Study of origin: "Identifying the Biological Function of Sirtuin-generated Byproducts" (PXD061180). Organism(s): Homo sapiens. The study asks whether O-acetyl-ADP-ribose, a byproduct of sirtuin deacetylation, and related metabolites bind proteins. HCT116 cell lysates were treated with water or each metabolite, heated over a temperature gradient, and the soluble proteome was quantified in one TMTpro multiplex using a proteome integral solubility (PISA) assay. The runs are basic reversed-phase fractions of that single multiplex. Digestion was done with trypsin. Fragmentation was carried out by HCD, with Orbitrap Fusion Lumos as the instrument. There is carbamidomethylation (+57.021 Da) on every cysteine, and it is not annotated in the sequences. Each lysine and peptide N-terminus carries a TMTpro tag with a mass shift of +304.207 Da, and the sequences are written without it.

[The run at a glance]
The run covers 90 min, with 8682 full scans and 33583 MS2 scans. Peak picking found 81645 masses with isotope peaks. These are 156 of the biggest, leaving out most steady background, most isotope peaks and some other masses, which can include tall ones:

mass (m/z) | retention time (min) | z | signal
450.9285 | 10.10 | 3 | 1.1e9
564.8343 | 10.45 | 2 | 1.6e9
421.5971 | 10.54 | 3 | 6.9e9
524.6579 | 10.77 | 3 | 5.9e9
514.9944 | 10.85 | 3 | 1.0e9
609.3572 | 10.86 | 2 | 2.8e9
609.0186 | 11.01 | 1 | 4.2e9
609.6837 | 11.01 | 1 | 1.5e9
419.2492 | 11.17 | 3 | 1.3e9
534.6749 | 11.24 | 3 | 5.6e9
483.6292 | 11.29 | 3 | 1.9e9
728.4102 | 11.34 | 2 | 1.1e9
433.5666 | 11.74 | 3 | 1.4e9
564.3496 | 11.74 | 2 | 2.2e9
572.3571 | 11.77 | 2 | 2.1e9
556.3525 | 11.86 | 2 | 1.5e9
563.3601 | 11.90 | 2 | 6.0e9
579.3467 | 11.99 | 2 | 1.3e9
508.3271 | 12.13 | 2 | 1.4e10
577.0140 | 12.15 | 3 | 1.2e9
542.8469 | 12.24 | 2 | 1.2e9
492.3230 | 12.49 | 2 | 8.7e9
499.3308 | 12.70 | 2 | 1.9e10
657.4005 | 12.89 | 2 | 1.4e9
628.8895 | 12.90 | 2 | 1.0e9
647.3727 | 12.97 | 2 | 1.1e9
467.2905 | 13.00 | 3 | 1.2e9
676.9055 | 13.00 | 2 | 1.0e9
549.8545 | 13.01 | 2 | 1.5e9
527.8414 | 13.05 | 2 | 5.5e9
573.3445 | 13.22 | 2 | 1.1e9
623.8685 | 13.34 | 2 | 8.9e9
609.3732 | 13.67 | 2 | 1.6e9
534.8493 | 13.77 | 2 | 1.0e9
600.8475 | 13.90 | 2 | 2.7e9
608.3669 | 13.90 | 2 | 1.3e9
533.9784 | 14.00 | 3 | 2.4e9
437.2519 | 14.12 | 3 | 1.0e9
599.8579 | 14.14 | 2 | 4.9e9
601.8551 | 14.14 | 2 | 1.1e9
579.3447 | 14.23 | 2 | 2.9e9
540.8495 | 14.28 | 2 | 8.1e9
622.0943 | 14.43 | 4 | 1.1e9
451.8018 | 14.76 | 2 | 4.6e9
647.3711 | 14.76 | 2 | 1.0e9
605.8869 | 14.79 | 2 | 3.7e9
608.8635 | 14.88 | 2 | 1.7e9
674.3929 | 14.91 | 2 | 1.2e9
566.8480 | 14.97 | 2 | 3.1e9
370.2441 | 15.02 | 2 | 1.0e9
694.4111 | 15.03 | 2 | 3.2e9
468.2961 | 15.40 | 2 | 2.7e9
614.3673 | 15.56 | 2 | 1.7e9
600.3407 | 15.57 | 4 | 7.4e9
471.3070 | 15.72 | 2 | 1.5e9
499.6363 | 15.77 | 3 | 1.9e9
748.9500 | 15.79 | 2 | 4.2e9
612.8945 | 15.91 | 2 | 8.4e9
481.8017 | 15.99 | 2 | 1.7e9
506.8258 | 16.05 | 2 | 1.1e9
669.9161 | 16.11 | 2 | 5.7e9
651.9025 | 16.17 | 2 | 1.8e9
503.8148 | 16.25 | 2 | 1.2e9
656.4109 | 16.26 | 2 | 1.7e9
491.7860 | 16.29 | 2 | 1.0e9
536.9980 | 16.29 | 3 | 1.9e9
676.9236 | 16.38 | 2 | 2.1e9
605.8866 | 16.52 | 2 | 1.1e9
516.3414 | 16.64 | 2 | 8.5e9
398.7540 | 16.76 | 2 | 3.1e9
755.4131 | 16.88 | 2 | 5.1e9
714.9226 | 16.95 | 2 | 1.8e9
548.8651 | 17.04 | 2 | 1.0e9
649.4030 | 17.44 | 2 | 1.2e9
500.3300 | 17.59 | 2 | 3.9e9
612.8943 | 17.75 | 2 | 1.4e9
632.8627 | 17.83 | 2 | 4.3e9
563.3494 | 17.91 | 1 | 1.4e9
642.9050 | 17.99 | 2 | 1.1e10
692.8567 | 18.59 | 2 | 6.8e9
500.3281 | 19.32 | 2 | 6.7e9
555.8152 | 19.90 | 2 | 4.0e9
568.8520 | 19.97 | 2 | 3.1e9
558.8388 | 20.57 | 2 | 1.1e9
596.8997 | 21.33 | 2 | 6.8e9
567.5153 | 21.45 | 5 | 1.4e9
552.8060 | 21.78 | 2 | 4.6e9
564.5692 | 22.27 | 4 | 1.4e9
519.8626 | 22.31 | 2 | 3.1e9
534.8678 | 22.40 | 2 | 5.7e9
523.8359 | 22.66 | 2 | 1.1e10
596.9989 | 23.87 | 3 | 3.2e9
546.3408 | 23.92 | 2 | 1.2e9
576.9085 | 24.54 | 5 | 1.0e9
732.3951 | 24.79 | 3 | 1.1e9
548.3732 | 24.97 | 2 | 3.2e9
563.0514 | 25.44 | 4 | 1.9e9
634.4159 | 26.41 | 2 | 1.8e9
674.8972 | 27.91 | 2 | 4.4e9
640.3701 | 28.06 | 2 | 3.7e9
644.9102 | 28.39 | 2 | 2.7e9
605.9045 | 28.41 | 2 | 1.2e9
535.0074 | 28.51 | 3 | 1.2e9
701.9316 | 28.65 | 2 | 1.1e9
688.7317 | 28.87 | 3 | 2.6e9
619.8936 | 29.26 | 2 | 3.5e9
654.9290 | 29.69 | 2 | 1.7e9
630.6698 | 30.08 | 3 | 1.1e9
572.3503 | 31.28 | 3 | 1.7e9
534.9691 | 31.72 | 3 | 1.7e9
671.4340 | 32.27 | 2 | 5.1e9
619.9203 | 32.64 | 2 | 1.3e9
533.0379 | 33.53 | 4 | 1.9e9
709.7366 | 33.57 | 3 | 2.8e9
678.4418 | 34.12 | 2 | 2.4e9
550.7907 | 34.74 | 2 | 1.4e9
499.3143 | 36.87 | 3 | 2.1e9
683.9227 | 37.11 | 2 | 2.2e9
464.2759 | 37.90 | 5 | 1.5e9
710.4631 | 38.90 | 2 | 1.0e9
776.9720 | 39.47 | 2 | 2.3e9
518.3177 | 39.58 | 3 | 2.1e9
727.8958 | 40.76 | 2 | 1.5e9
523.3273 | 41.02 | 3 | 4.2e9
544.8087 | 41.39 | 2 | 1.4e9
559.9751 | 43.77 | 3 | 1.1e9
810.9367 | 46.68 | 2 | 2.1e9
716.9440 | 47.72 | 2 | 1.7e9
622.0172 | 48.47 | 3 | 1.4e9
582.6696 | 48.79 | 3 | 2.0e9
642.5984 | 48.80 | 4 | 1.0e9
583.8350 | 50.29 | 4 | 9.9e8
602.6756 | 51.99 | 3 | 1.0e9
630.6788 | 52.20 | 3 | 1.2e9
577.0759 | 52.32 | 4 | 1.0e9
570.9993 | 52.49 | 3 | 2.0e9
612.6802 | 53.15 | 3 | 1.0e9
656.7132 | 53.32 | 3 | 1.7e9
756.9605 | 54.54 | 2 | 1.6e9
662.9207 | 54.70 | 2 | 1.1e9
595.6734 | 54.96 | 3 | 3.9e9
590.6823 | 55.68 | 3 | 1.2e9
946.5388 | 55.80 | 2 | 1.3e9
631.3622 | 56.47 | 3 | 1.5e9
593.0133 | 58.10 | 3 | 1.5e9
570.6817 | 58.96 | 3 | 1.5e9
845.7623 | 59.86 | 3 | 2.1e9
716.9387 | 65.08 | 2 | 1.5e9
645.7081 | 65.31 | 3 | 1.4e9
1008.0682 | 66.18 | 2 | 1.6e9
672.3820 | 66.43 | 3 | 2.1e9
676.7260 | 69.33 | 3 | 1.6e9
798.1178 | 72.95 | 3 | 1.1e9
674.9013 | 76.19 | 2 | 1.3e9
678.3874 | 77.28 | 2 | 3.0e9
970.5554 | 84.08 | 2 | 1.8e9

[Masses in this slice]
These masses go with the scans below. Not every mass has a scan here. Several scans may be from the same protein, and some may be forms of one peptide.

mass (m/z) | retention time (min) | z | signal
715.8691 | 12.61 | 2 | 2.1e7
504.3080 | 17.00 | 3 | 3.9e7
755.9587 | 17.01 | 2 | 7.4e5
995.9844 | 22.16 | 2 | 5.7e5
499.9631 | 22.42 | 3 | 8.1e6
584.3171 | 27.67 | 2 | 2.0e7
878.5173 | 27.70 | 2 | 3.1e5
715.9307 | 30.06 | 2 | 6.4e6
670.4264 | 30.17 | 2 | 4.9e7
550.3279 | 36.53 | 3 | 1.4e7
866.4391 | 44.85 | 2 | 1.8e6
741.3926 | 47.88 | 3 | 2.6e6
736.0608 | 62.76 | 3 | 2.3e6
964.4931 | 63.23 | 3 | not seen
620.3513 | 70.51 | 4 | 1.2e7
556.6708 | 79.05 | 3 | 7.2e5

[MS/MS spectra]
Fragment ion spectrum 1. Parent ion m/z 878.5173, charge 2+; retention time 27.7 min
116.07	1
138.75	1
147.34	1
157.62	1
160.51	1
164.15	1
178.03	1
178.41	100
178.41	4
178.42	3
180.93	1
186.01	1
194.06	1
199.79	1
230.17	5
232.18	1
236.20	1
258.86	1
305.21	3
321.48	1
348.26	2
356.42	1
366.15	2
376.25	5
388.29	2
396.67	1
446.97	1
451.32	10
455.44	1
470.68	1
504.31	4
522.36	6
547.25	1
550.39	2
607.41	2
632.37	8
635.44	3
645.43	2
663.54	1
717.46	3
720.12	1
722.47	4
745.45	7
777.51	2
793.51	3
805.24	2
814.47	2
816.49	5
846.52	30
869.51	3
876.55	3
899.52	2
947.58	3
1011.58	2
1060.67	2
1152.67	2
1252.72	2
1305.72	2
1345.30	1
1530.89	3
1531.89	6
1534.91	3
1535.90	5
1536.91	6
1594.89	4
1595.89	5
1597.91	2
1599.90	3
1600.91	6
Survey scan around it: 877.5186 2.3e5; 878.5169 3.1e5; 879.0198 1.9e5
Top candidate: AQGAIAM(+15.99)ASIAK, probability 99%
Interpreted peaks:
parent-CH4SO 2+	846.52
y1	451.32
b4	632.37
b5	745.45
y2	522.36
b1	376.25
b6	816.49
y4	722.47
b2	504.31
tag ion	305.21
y5	793.51
y7-CH4SO	947.58
y3	635.44
a5	717.46
parent-H2O 2+	869.51
y6-CH4SO	876.55
a1	348.26
b7-CH4SO	899.52
y8-CH4SO	1060.67
b11	1305.72
y7	1011.58
y10	1252.72

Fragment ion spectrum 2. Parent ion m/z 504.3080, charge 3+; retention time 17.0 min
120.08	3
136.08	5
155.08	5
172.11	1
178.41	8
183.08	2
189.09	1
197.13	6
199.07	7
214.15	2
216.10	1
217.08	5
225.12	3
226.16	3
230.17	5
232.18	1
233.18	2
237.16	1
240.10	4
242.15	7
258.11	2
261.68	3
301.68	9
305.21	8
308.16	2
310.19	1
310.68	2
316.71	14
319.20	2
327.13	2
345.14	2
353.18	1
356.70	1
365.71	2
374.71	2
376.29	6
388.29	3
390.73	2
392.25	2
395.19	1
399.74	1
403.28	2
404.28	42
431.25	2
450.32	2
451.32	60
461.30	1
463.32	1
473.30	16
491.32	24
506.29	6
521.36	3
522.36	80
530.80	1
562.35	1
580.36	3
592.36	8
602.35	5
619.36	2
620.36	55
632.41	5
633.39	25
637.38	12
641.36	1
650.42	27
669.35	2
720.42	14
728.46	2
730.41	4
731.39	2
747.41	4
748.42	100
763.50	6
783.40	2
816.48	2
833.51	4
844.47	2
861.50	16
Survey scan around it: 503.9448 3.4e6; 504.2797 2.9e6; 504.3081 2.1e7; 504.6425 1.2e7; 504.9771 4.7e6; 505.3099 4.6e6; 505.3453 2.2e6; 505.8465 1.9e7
Top candidate: VSEQLQAK, probability 99%
Interpreted peaks:
b4	748.42
y2	522.36
y1	451.32
b3	620.36
b1	404.28
y3	650.42
y3-NH3	633.39
b2	491.32
b2-H2O	473.30
b5	861.50
a4	720.42
tag ion	305.21
a3	592.36
internal QL	242.15
internal SE-H2O	199.07
a1	376.29
y4	763.50
internal SE	217.08
b3-H2O	602.35
y3-H2O	632.41
a5	833.51
internal EQ-H2O	240.10
b4-H2O	730.41
y1 2+	226.16
y2 2+	261.68
internal SEQ	345.14
internal SEQ-H2O	327.13
b5-NH3	844.47
internal EQ	258.11
internal QL-CO	214.15
b4-NH3	731.39
internal SE-CO	189.09
a2	463.32

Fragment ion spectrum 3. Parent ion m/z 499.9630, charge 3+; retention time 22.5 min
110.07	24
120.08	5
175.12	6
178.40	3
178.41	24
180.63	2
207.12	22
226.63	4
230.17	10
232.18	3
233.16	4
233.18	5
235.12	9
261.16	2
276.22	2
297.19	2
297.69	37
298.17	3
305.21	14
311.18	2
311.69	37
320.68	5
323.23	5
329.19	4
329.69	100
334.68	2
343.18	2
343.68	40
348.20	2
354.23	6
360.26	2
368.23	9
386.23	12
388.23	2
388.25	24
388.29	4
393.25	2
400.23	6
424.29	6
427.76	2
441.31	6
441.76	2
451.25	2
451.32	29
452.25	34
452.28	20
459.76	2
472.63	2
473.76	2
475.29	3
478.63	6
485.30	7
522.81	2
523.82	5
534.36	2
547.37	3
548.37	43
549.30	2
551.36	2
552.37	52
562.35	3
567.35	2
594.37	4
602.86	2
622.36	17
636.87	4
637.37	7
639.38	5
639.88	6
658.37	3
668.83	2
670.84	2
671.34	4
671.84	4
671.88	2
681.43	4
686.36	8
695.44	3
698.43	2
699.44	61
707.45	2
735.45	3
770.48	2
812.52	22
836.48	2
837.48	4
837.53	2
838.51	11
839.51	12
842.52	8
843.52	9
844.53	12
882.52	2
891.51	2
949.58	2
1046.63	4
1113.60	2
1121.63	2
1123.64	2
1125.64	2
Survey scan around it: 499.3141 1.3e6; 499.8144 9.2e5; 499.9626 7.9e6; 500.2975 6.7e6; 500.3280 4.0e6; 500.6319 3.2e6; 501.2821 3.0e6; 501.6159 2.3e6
Top candidate: M(+15.99)PHLFTK, probability 99%
Interpreted peaks:
y3	699.44
y2	552.37
b3 2+	343.68
b1	452.25
y1	451.32
immonium H	110.07
y4	812.52
b3-CH4SO	622.36
tag ion	305.21
b3	686.36
b2-CH4SO	485.30
b4 2+	400.23
parent-CH4SO 3+	478.63
immonium F	120.08
y6 2+	523.82
y3-H2O	681.43
y6	1046.63
b4-CH4SO	735.45
y5 2+	475.29
a3	658.37
y5	949.58
b5 2+	473.76
b5-CH4SO	882.52
b3-H2O 2+	334.68
internal PHL	348.20
b2	549.30
y2-H2O	534.36

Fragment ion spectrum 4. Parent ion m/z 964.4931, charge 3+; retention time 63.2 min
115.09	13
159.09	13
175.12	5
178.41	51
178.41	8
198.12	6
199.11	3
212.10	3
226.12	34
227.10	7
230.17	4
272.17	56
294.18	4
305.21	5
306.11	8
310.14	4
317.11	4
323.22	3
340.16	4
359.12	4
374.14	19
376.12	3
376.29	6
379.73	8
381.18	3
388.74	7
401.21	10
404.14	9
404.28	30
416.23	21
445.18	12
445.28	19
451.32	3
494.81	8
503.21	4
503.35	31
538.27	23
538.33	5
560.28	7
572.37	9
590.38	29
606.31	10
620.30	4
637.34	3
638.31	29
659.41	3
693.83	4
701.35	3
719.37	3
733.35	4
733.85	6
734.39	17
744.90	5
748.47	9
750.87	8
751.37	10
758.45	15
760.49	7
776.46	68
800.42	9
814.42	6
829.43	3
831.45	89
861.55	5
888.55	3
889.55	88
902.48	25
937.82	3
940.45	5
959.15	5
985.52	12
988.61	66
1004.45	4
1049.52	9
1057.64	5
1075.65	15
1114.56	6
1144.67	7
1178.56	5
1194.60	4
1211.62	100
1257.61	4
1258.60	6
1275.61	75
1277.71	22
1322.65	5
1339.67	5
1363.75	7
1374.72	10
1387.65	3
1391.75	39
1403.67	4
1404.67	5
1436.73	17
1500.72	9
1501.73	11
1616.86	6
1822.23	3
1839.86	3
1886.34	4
Top candidate: VVSWLVSSDNPQPEM(+15.99)APPVHEPR, probability 99%
Interpreted peaks:
y11-CH4SO	1211.62
y7	831.45
b5	889.55
y11	1275.61
b4	776.46
b6	988.61
y2	272.17
b10	1391.75
internal PQ	226.12
b2	503.35
b1	404.28
y11 2+	638.31
b3	590.38
y8	902.48
y4	538.27
b9	1277.71
y7 2+	416.23
internal PEM(+15.99)	374.14
y6	734.39
y13-CH4SO	1436.73
b7	1075.65
b4-H2O	758.45
immonium W	159.09
y9-CH4SO	985.52
internal PEM(+15.99)A	445.18
y13 M+1	1501.73
y3	401.21
y13 2+ M+1	751.37
b10-NH3	1374.72
y11-CH4SO 2+	606.31
y13	1500.72
y9	1049.52
internal SSDN	404.14
a4	748.47
b3-H2O	572.37
y13 2+	750.87
internal PE	227.10
a10	1363.75
b8-H2O	1144.67
internal PPVHE	560.28
b12	1616.86
a1	376.29
y11-NH3	1258.60
y7-NH3	814.42
internal PQ-CO	198.12
y10-CH4SO	1114.56
y1	175.12
y12-CH4SO	1339.67
a5	861.55
y12 M+1	1404.67
tag ion	305.21
y10	1178.56
b7-H2O	1057.64
y12	1403.67
internal NPQ	340.16
y11-H2O	1257.61
internal PPV	294.18
internal SDN	317.11
y12-NH3 2+	693.83
internal PE-CO	199.11
y17-CH4SO	1839.86
internal NP	212.10
y5	637.34

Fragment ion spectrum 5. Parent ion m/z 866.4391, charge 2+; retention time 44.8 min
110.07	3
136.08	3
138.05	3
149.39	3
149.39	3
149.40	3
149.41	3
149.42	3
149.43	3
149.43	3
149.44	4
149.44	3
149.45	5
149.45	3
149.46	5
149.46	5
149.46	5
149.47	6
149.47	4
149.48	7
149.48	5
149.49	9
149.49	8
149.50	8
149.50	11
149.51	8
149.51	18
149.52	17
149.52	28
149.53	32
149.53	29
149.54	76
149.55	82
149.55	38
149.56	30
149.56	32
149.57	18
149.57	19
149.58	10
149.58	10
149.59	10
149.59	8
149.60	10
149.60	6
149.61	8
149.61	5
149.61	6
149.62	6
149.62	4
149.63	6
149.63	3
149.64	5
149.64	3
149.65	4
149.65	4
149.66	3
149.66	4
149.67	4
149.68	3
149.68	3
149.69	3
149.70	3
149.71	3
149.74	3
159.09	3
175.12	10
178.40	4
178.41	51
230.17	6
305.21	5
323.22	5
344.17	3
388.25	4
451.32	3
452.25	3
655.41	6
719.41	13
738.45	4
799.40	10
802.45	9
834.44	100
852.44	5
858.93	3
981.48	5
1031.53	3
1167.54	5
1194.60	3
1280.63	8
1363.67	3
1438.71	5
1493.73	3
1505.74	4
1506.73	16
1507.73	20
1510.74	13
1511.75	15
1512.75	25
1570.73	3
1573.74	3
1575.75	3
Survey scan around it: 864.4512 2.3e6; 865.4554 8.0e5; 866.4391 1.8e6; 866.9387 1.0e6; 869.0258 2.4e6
Top candidate: M(+15.99)LGEENTYLWR, probability 50%
Interpreted peaks:
parent-CH4SO 2+	834.44
y1	175.12
y10	1280.63
y9	1167.54
tag ion	305.21
y6	852.44
y7	981.48
immonium Y	136.08
b1	452.25
y2-NH3	344.17
b8-CH4SO	1194.60
b7-CH4SO	1031.53
immonium W	159.09

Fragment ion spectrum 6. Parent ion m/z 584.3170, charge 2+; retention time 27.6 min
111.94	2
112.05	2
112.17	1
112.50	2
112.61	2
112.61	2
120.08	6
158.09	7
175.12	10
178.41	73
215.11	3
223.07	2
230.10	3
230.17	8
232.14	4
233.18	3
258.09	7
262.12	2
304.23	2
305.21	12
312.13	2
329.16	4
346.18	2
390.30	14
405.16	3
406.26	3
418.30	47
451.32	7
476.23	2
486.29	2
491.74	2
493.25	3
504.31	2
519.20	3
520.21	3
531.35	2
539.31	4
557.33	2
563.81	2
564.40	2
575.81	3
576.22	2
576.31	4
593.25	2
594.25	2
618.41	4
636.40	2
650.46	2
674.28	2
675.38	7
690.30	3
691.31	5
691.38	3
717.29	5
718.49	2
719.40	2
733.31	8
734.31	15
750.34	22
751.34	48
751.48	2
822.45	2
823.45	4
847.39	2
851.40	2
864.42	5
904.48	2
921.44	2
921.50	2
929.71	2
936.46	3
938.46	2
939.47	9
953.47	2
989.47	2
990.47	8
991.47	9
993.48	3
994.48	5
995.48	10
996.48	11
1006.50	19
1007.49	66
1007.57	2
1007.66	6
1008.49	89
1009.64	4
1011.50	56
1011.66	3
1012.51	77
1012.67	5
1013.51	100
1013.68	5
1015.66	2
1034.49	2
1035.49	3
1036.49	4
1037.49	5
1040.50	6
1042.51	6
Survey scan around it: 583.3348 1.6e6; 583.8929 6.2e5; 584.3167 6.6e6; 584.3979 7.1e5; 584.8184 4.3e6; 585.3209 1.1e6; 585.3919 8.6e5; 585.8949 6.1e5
Top candidate: LPCFNGR, probability 90%
Interpreted peaks:
b1	418.30
y6	750.34
a1	390.30
tag ion	305.21
y1	175.12
y6-NH3	733.31
b3	675.38
y1-NH3	158.09
immonium F	120.08
y3-NH3	329.16
y2	232.14
y4	493.25
y2-NH3	215.11
y3	346.18
y4-NH3	476.23
b4	822.45

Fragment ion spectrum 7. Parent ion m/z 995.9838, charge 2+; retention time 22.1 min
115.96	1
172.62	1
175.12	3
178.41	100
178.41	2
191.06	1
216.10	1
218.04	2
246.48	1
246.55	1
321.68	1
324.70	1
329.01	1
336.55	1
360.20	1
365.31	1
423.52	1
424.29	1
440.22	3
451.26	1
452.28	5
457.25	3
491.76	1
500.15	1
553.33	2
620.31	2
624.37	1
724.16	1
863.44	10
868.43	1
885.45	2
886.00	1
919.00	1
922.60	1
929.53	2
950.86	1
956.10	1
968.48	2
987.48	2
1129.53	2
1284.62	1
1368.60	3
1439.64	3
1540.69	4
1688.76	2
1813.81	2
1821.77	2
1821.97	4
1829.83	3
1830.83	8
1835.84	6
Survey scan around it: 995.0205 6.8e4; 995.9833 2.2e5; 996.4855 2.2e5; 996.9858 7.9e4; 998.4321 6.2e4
Top candidate: FTATCQDGVSYPGQR, probability 99%
Interpreted peaks:
y8	863.44
b1	452.28
y4-NH3	440.22
y1	175.12
y4	457.25
parent-NH3 2+	987.48
b5	885.45
b2	553.33
y5	620.31
b9	1284.62
b3	624.37
a1	424.29
y3	360.20

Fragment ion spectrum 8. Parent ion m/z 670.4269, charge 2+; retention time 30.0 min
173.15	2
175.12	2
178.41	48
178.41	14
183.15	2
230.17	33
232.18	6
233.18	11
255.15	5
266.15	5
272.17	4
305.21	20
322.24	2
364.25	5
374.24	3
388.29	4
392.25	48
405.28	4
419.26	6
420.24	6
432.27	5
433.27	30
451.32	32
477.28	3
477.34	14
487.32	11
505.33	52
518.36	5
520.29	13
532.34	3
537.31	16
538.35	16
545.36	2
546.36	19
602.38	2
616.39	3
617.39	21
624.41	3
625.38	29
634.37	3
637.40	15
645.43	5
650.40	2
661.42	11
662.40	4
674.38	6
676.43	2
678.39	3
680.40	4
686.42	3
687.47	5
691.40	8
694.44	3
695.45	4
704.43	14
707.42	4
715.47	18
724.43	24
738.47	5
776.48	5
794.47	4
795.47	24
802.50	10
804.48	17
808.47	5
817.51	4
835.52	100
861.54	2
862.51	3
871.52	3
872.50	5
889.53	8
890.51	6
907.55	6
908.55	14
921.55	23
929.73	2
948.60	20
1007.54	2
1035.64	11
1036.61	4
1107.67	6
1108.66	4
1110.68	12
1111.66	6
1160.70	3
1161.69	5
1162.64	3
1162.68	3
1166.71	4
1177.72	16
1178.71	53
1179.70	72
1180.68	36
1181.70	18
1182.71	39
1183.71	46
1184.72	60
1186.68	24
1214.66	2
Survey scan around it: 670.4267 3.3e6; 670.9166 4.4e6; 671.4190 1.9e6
Top candidate: SLPLSSK, probability 99%
Interpreted peaks:
y5	835.52
b2	505.33
b1	392.25
y1	451.32
y3	625.38
y6	948.60
tag ion	305.21
b4	715.47
y2	538.35
a2	477.34
parent-H2O 2+	661.42
b2-H2O	487.32
b5	802.50
b6	889.53
a4	687.47
a1	364.25
y4	738.47
y5-H2O	817.51
b6-H2O	871.52
a6	861.54
b3	602.38

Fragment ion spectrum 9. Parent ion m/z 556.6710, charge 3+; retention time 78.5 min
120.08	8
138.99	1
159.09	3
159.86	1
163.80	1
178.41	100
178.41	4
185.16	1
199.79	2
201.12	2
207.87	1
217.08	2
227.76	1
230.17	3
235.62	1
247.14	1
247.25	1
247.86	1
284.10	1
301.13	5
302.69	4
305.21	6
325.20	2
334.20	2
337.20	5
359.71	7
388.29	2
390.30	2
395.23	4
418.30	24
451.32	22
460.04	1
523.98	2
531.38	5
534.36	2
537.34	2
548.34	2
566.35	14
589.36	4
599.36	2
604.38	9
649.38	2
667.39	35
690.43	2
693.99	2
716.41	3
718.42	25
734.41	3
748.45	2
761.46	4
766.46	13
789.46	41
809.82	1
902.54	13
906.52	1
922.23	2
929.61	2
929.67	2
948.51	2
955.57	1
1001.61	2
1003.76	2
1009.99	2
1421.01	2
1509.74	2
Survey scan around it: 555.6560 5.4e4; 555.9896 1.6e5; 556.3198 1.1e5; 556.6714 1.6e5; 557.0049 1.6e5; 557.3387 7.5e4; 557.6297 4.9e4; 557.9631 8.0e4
Top candidate: IWNALVTDK, probability 99%
Interpreted peaks:
b4	789.46
y3	667.39
b3	718.42
b1	418.30
y1	451.32
y2	566.35
b5	902.54
y4	766.46
b2	604.38
tag ion	305.21
internal WN	301.13
a4	761.46
immonium W	159.09
a1	390.30
internal TD	217.08
y3-H2O	649.38
a3	690.43
internal VT	201.12
y3 2+	334.20
y2-H2O	548.34
y4-H2O	748.45
b6	1001.61
y3-H2O 2+	325.20

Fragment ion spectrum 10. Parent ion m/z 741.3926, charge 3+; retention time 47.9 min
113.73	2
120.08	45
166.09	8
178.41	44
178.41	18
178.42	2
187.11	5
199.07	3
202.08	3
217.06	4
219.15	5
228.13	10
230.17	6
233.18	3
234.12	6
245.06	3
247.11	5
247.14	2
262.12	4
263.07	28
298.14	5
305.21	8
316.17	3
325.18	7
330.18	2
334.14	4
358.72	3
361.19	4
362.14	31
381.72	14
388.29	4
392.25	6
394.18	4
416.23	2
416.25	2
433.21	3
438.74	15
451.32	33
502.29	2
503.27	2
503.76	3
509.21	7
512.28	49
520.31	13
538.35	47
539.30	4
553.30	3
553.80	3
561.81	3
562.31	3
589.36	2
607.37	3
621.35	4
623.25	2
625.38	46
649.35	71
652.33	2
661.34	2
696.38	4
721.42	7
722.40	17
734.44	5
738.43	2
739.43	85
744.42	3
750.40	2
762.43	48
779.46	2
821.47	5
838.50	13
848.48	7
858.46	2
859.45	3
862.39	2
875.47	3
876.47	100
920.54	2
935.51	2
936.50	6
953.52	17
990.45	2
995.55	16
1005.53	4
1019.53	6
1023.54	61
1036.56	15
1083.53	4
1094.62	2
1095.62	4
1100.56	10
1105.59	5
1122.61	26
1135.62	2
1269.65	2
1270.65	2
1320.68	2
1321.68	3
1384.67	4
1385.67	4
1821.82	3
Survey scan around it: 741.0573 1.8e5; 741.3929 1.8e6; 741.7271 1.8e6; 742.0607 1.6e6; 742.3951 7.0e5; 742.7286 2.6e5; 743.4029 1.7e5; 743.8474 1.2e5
Top candidate: SQELNFVM(+15.99)DVNSSK, probability 99%
Interpreted peaks:
b5	876.47
y4	739.43
b3	649.35
b6	1023.54
b4	762.43
y2	538.35
y3	625.38
immonium F	120.08
y1	451.32
internal VM(+15.99)D	362.14
internal M(+15.99)D	263.07
b7	1122.61
y4-NH3	722.40
y6	953.52
a6	995.55
y7-CH4SO	1036.56
b2	520.31
y5	838.50
internal LN	228.13
y7	1100.56
tag ion	305.21
a5	848.48
y4-H2O	721.42
internal FVM(+15.99)D	509.21
b1	392.25
y6-NH3	936.50
internal NF-CO	234.12
internal FV-CO	219.15
b7-NH3	1105.59
y5-NH3	821.47
internal VM(+15.99)	247.11
a4	734.44
b9 M+1	1385.67
a3	621.35
b6-H2O	1005.53
internal FVM(+15.99)	394.18
y7-NH3	1083.53
internal NF	262.12
internal NFV	361.19
b9	1384.67
b5-NH3	859.45
internal NS	202.08
y3-H2O	607.37
b4-H2O	744.42
b9-CH4SO M+1	1321.68
y6-H2O	935.51
b5-H2O	858.46
internal FV	247.14
b8 M+1	1270.65
a7	1094.62
b9-CH4SO	1320.68
y8-CH4SO	1135.62
b8	1269.65
b2-H2O	502.29

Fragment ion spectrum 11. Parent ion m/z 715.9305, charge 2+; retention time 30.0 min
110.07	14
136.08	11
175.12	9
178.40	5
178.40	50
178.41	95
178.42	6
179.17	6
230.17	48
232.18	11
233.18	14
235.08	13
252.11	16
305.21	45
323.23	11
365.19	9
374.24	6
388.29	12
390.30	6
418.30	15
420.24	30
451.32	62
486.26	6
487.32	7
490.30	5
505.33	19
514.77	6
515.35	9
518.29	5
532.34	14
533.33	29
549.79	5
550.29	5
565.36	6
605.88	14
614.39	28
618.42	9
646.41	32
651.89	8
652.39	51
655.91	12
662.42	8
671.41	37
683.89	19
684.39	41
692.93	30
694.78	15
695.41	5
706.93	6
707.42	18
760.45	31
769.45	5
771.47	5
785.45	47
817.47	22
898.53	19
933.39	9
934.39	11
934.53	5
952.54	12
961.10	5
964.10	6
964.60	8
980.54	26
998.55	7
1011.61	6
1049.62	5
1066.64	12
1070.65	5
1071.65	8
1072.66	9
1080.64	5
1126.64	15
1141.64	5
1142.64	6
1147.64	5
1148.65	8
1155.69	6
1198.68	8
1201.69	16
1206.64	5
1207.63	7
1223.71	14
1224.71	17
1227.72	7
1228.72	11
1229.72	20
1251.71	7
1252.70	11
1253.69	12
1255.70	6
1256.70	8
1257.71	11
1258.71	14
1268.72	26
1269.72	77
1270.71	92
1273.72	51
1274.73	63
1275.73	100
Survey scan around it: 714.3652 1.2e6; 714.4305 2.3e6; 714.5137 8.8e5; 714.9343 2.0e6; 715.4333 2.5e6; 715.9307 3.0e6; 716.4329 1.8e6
Top candidate: DLLNGYK, probability 99%
Interpreted peaks:
y1	451.32
y4	785.45
tag ion	305.21
y3	671.41
b3	646.41
b4	760.45
b1	420.24
b2	533.33
y2	614.39
b6	980.54
b5	817.47
y5	898.53
a2	505.33
parent-NH3 2+	707.42
a6	952.54
immonium Y	136.08
a3	618.42
parent-H2O 2+	706.93
y6	1011.61

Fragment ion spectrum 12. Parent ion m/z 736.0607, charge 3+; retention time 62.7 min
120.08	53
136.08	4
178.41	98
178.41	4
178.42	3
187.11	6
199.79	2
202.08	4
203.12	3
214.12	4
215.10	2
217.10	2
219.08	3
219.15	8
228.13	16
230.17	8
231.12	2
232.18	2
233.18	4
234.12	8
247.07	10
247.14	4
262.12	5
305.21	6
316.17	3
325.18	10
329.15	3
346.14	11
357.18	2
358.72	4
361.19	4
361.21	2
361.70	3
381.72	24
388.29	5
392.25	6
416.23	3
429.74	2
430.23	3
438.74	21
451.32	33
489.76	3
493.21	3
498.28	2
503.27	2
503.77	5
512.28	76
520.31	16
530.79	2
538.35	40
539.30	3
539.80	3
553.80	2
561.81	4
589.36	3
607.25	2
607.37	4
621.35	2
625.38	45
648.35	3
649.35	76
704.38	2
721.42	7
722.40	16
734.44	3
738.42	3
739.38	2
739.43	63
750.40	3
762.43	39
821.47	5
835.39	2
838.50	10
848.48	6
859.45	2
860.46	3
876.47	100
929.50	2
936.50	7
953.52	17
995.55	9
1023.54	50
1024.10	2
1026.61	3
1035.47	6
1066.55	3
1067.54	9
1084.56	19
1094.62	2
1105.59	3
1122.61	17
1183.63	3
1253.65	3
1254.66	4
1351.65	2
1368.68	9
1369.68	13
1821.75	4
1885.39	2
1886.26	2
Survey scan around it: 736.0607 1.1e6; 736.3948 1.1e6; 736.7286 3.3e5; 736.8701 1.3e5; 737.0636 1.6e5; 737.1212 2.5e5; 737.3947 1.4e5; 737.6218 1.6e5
Compared with scan 10, this peptide measures about 16.00 Da lighter. The peaks in common include that scan's b6, b7, y1, y2, y3, y4, y5 and y6. Shifted by that mass: that scan's b8 to 1253.65, b9 to 1368.68, y7 to 1084.56.
Top candidate: SQELNFVMDVNSSK, probability 99%
Interpreted peaks:
b5	876.47
b3	649.35
y4	739.43
immonium F	120.08
b6	1023.54
y3	625.38
y2	538.35
b4	762.43
y1	451.32
y7	1084.56
b7	1122.61
y6	953.52
y4-NH3	722.40
b2	520.31
internal LN	228.13
b9 M+1	1369.68
internal VMD	346.14
y5	838.50
internal MD	247.07
b9	1368.68
y7-NH3	1067.54
a6	995.55
internal FV-CO	219.15
internal NF-CO	234.12
y4-H2O	721.42
y6-NH3	936.50
tag ion	305.21
internal DV-CO	187.11
b1	392.25
a5	848.48
internal NF	262.12
y5-NH3	821.47
internal VN	214.12
internal NS	202.08
internal FV	247.14
y3-H2O	607.37
b8 M+1	1254.66
internal NFV	361.19
b8	1253.65
internal VM-CO	203.12
y4-NH3 2+	361.70
y8	1183.63
internal DVN	329.15
internal MD-CO	219.08
internal FVMD	493.21
a4	734.44
y7-H2O	1066.55
b7-NH3	1105.59
a3	621.35
a7	1094.62
internal ELN	357.18
internal DV	215.10
b5-NH3	859.45
internal VM	231.12
y4-H2O 2+	361.21
b9-NH3	1351.65

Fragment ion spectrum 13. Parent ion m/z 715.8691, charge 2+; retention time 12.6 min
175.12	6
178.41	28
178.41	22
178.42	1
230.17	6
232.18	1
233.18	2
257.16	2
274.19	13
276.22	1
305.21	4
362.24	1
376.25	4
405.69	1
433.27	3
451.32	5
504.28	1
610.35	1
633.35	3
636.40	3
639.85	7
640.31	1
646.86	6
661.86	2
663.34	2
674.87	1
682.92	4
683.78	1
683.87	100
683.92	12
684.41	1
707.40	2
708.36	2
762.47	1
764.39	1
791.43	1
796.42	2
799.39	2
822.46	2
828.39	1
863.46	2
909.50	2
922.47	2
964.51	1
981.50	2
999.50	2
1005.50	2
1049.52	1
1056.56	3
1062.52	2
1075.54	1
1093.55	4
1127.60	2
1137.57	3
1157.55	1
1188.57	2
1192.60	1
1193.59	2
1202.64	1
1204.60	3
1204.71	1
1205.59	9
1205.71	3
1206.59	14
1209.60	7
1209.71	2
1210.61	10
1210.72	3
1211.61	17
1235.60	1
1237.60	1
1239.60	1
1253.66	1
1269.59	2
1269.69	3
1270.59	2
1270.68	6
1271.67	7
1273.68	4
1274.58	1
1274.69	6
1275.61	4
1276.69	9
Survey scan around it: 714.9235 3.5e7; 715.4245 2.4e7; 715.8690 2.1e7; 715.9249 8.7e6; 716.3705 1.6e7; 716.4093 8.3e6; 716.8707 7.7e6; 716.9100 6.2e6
Top candidate: GM(+15.99)MSTVTEVR, probability 85% or GMM(+15.99)STVTEVR, probability 5%
Positional isomers that this scan does not fully resolve.
Interpreted peaks, assuming the first:
parent-CH4SO 2+	683.87
y2	274.19
y1	175.12
b8-CH4SO	1093.55
tag ion	305.21
y8	922.47
b6-CH4SO	863.46
y2-NH3	257.16
y9-CH4SO	1005.50
b4-CH4SO	663.34
b5	828.39
b8	1157.55
y7	791.43
b1	362.24
b7-CH4SO	964.51
y4	504.28
b3	640.31
b5-CH4SO	764.39

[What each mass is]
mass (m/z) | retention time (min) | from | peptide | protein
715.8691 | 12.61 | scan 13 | GM(+15.99)MSTVTEVR (site uncertain) | ECPAS
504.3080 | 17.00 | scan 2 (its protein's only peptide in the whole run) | VSEQLQAK | CCNB1 (rests on one peptide)
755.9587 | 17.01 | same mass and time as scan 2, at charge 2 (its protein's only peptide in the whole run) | VSEQLQAK | CCNB1 (rests on one peptide)
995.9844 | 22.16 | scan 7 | FTATCQDGVSYPGQR | ITGB5
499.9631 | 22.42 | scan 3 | M(+15.99)PHLFTK | ECPAS
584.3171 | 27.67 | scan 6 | LPCFNGR | DVL2 (or a close relative)
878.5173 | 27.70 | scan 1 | AQGAIAM(+15.99)ASIAK | ECPAS
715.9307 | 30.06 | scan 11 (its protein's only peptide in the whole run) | DLLNGYK | BBS2 (rests on one peptide)
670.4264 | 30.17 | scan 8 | SLPLSSK | ITGB5
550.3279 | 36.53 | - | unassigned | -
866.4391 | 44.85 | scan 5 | M(+15.99)LGEENTYLWR (only a guess) | SLC25A3, if the peptide is right
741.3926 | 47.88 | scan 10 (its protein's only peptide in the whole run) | SQELNFVM(+15.99)DVNSSK | ANKHD1 (rests on one peptide)
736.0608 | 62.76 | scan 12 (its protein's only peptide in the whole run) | SQELNFVMDVNSSK | ANKHD1 (rests on one peptide)
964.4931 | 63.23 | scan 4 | VVSWLVSSDNPQPEM(+15.99)APPVHEPR | DVL2
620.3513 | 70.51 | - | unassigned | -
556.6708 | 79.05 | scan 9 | IWNALVTDK | ECPAS

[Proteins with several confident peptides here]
- Scans 1, 3, 9 and 13: 4 peptides of Proteasome adapter and scaffold protein ECM29 (ECPAS, Q5VYK3). These scans cover residues 430-436, 1145-1153, 1262-1271 and 1545-1556 of its 1845 residues.
- Scans 4 and 6: 2 peptides of Segment polarity protein dishevelled homolog DVL-2 (DVL2, O14641). These scans cover residues 78-107 of its 736 residues. 1 of the peptides could also come from a close relative.
- Scans 7 and 8: 2 peptides of Integrin beta-5 (ITGB5, P18084). These scans cover residues 91-97 and 397-411 of its 799 residues.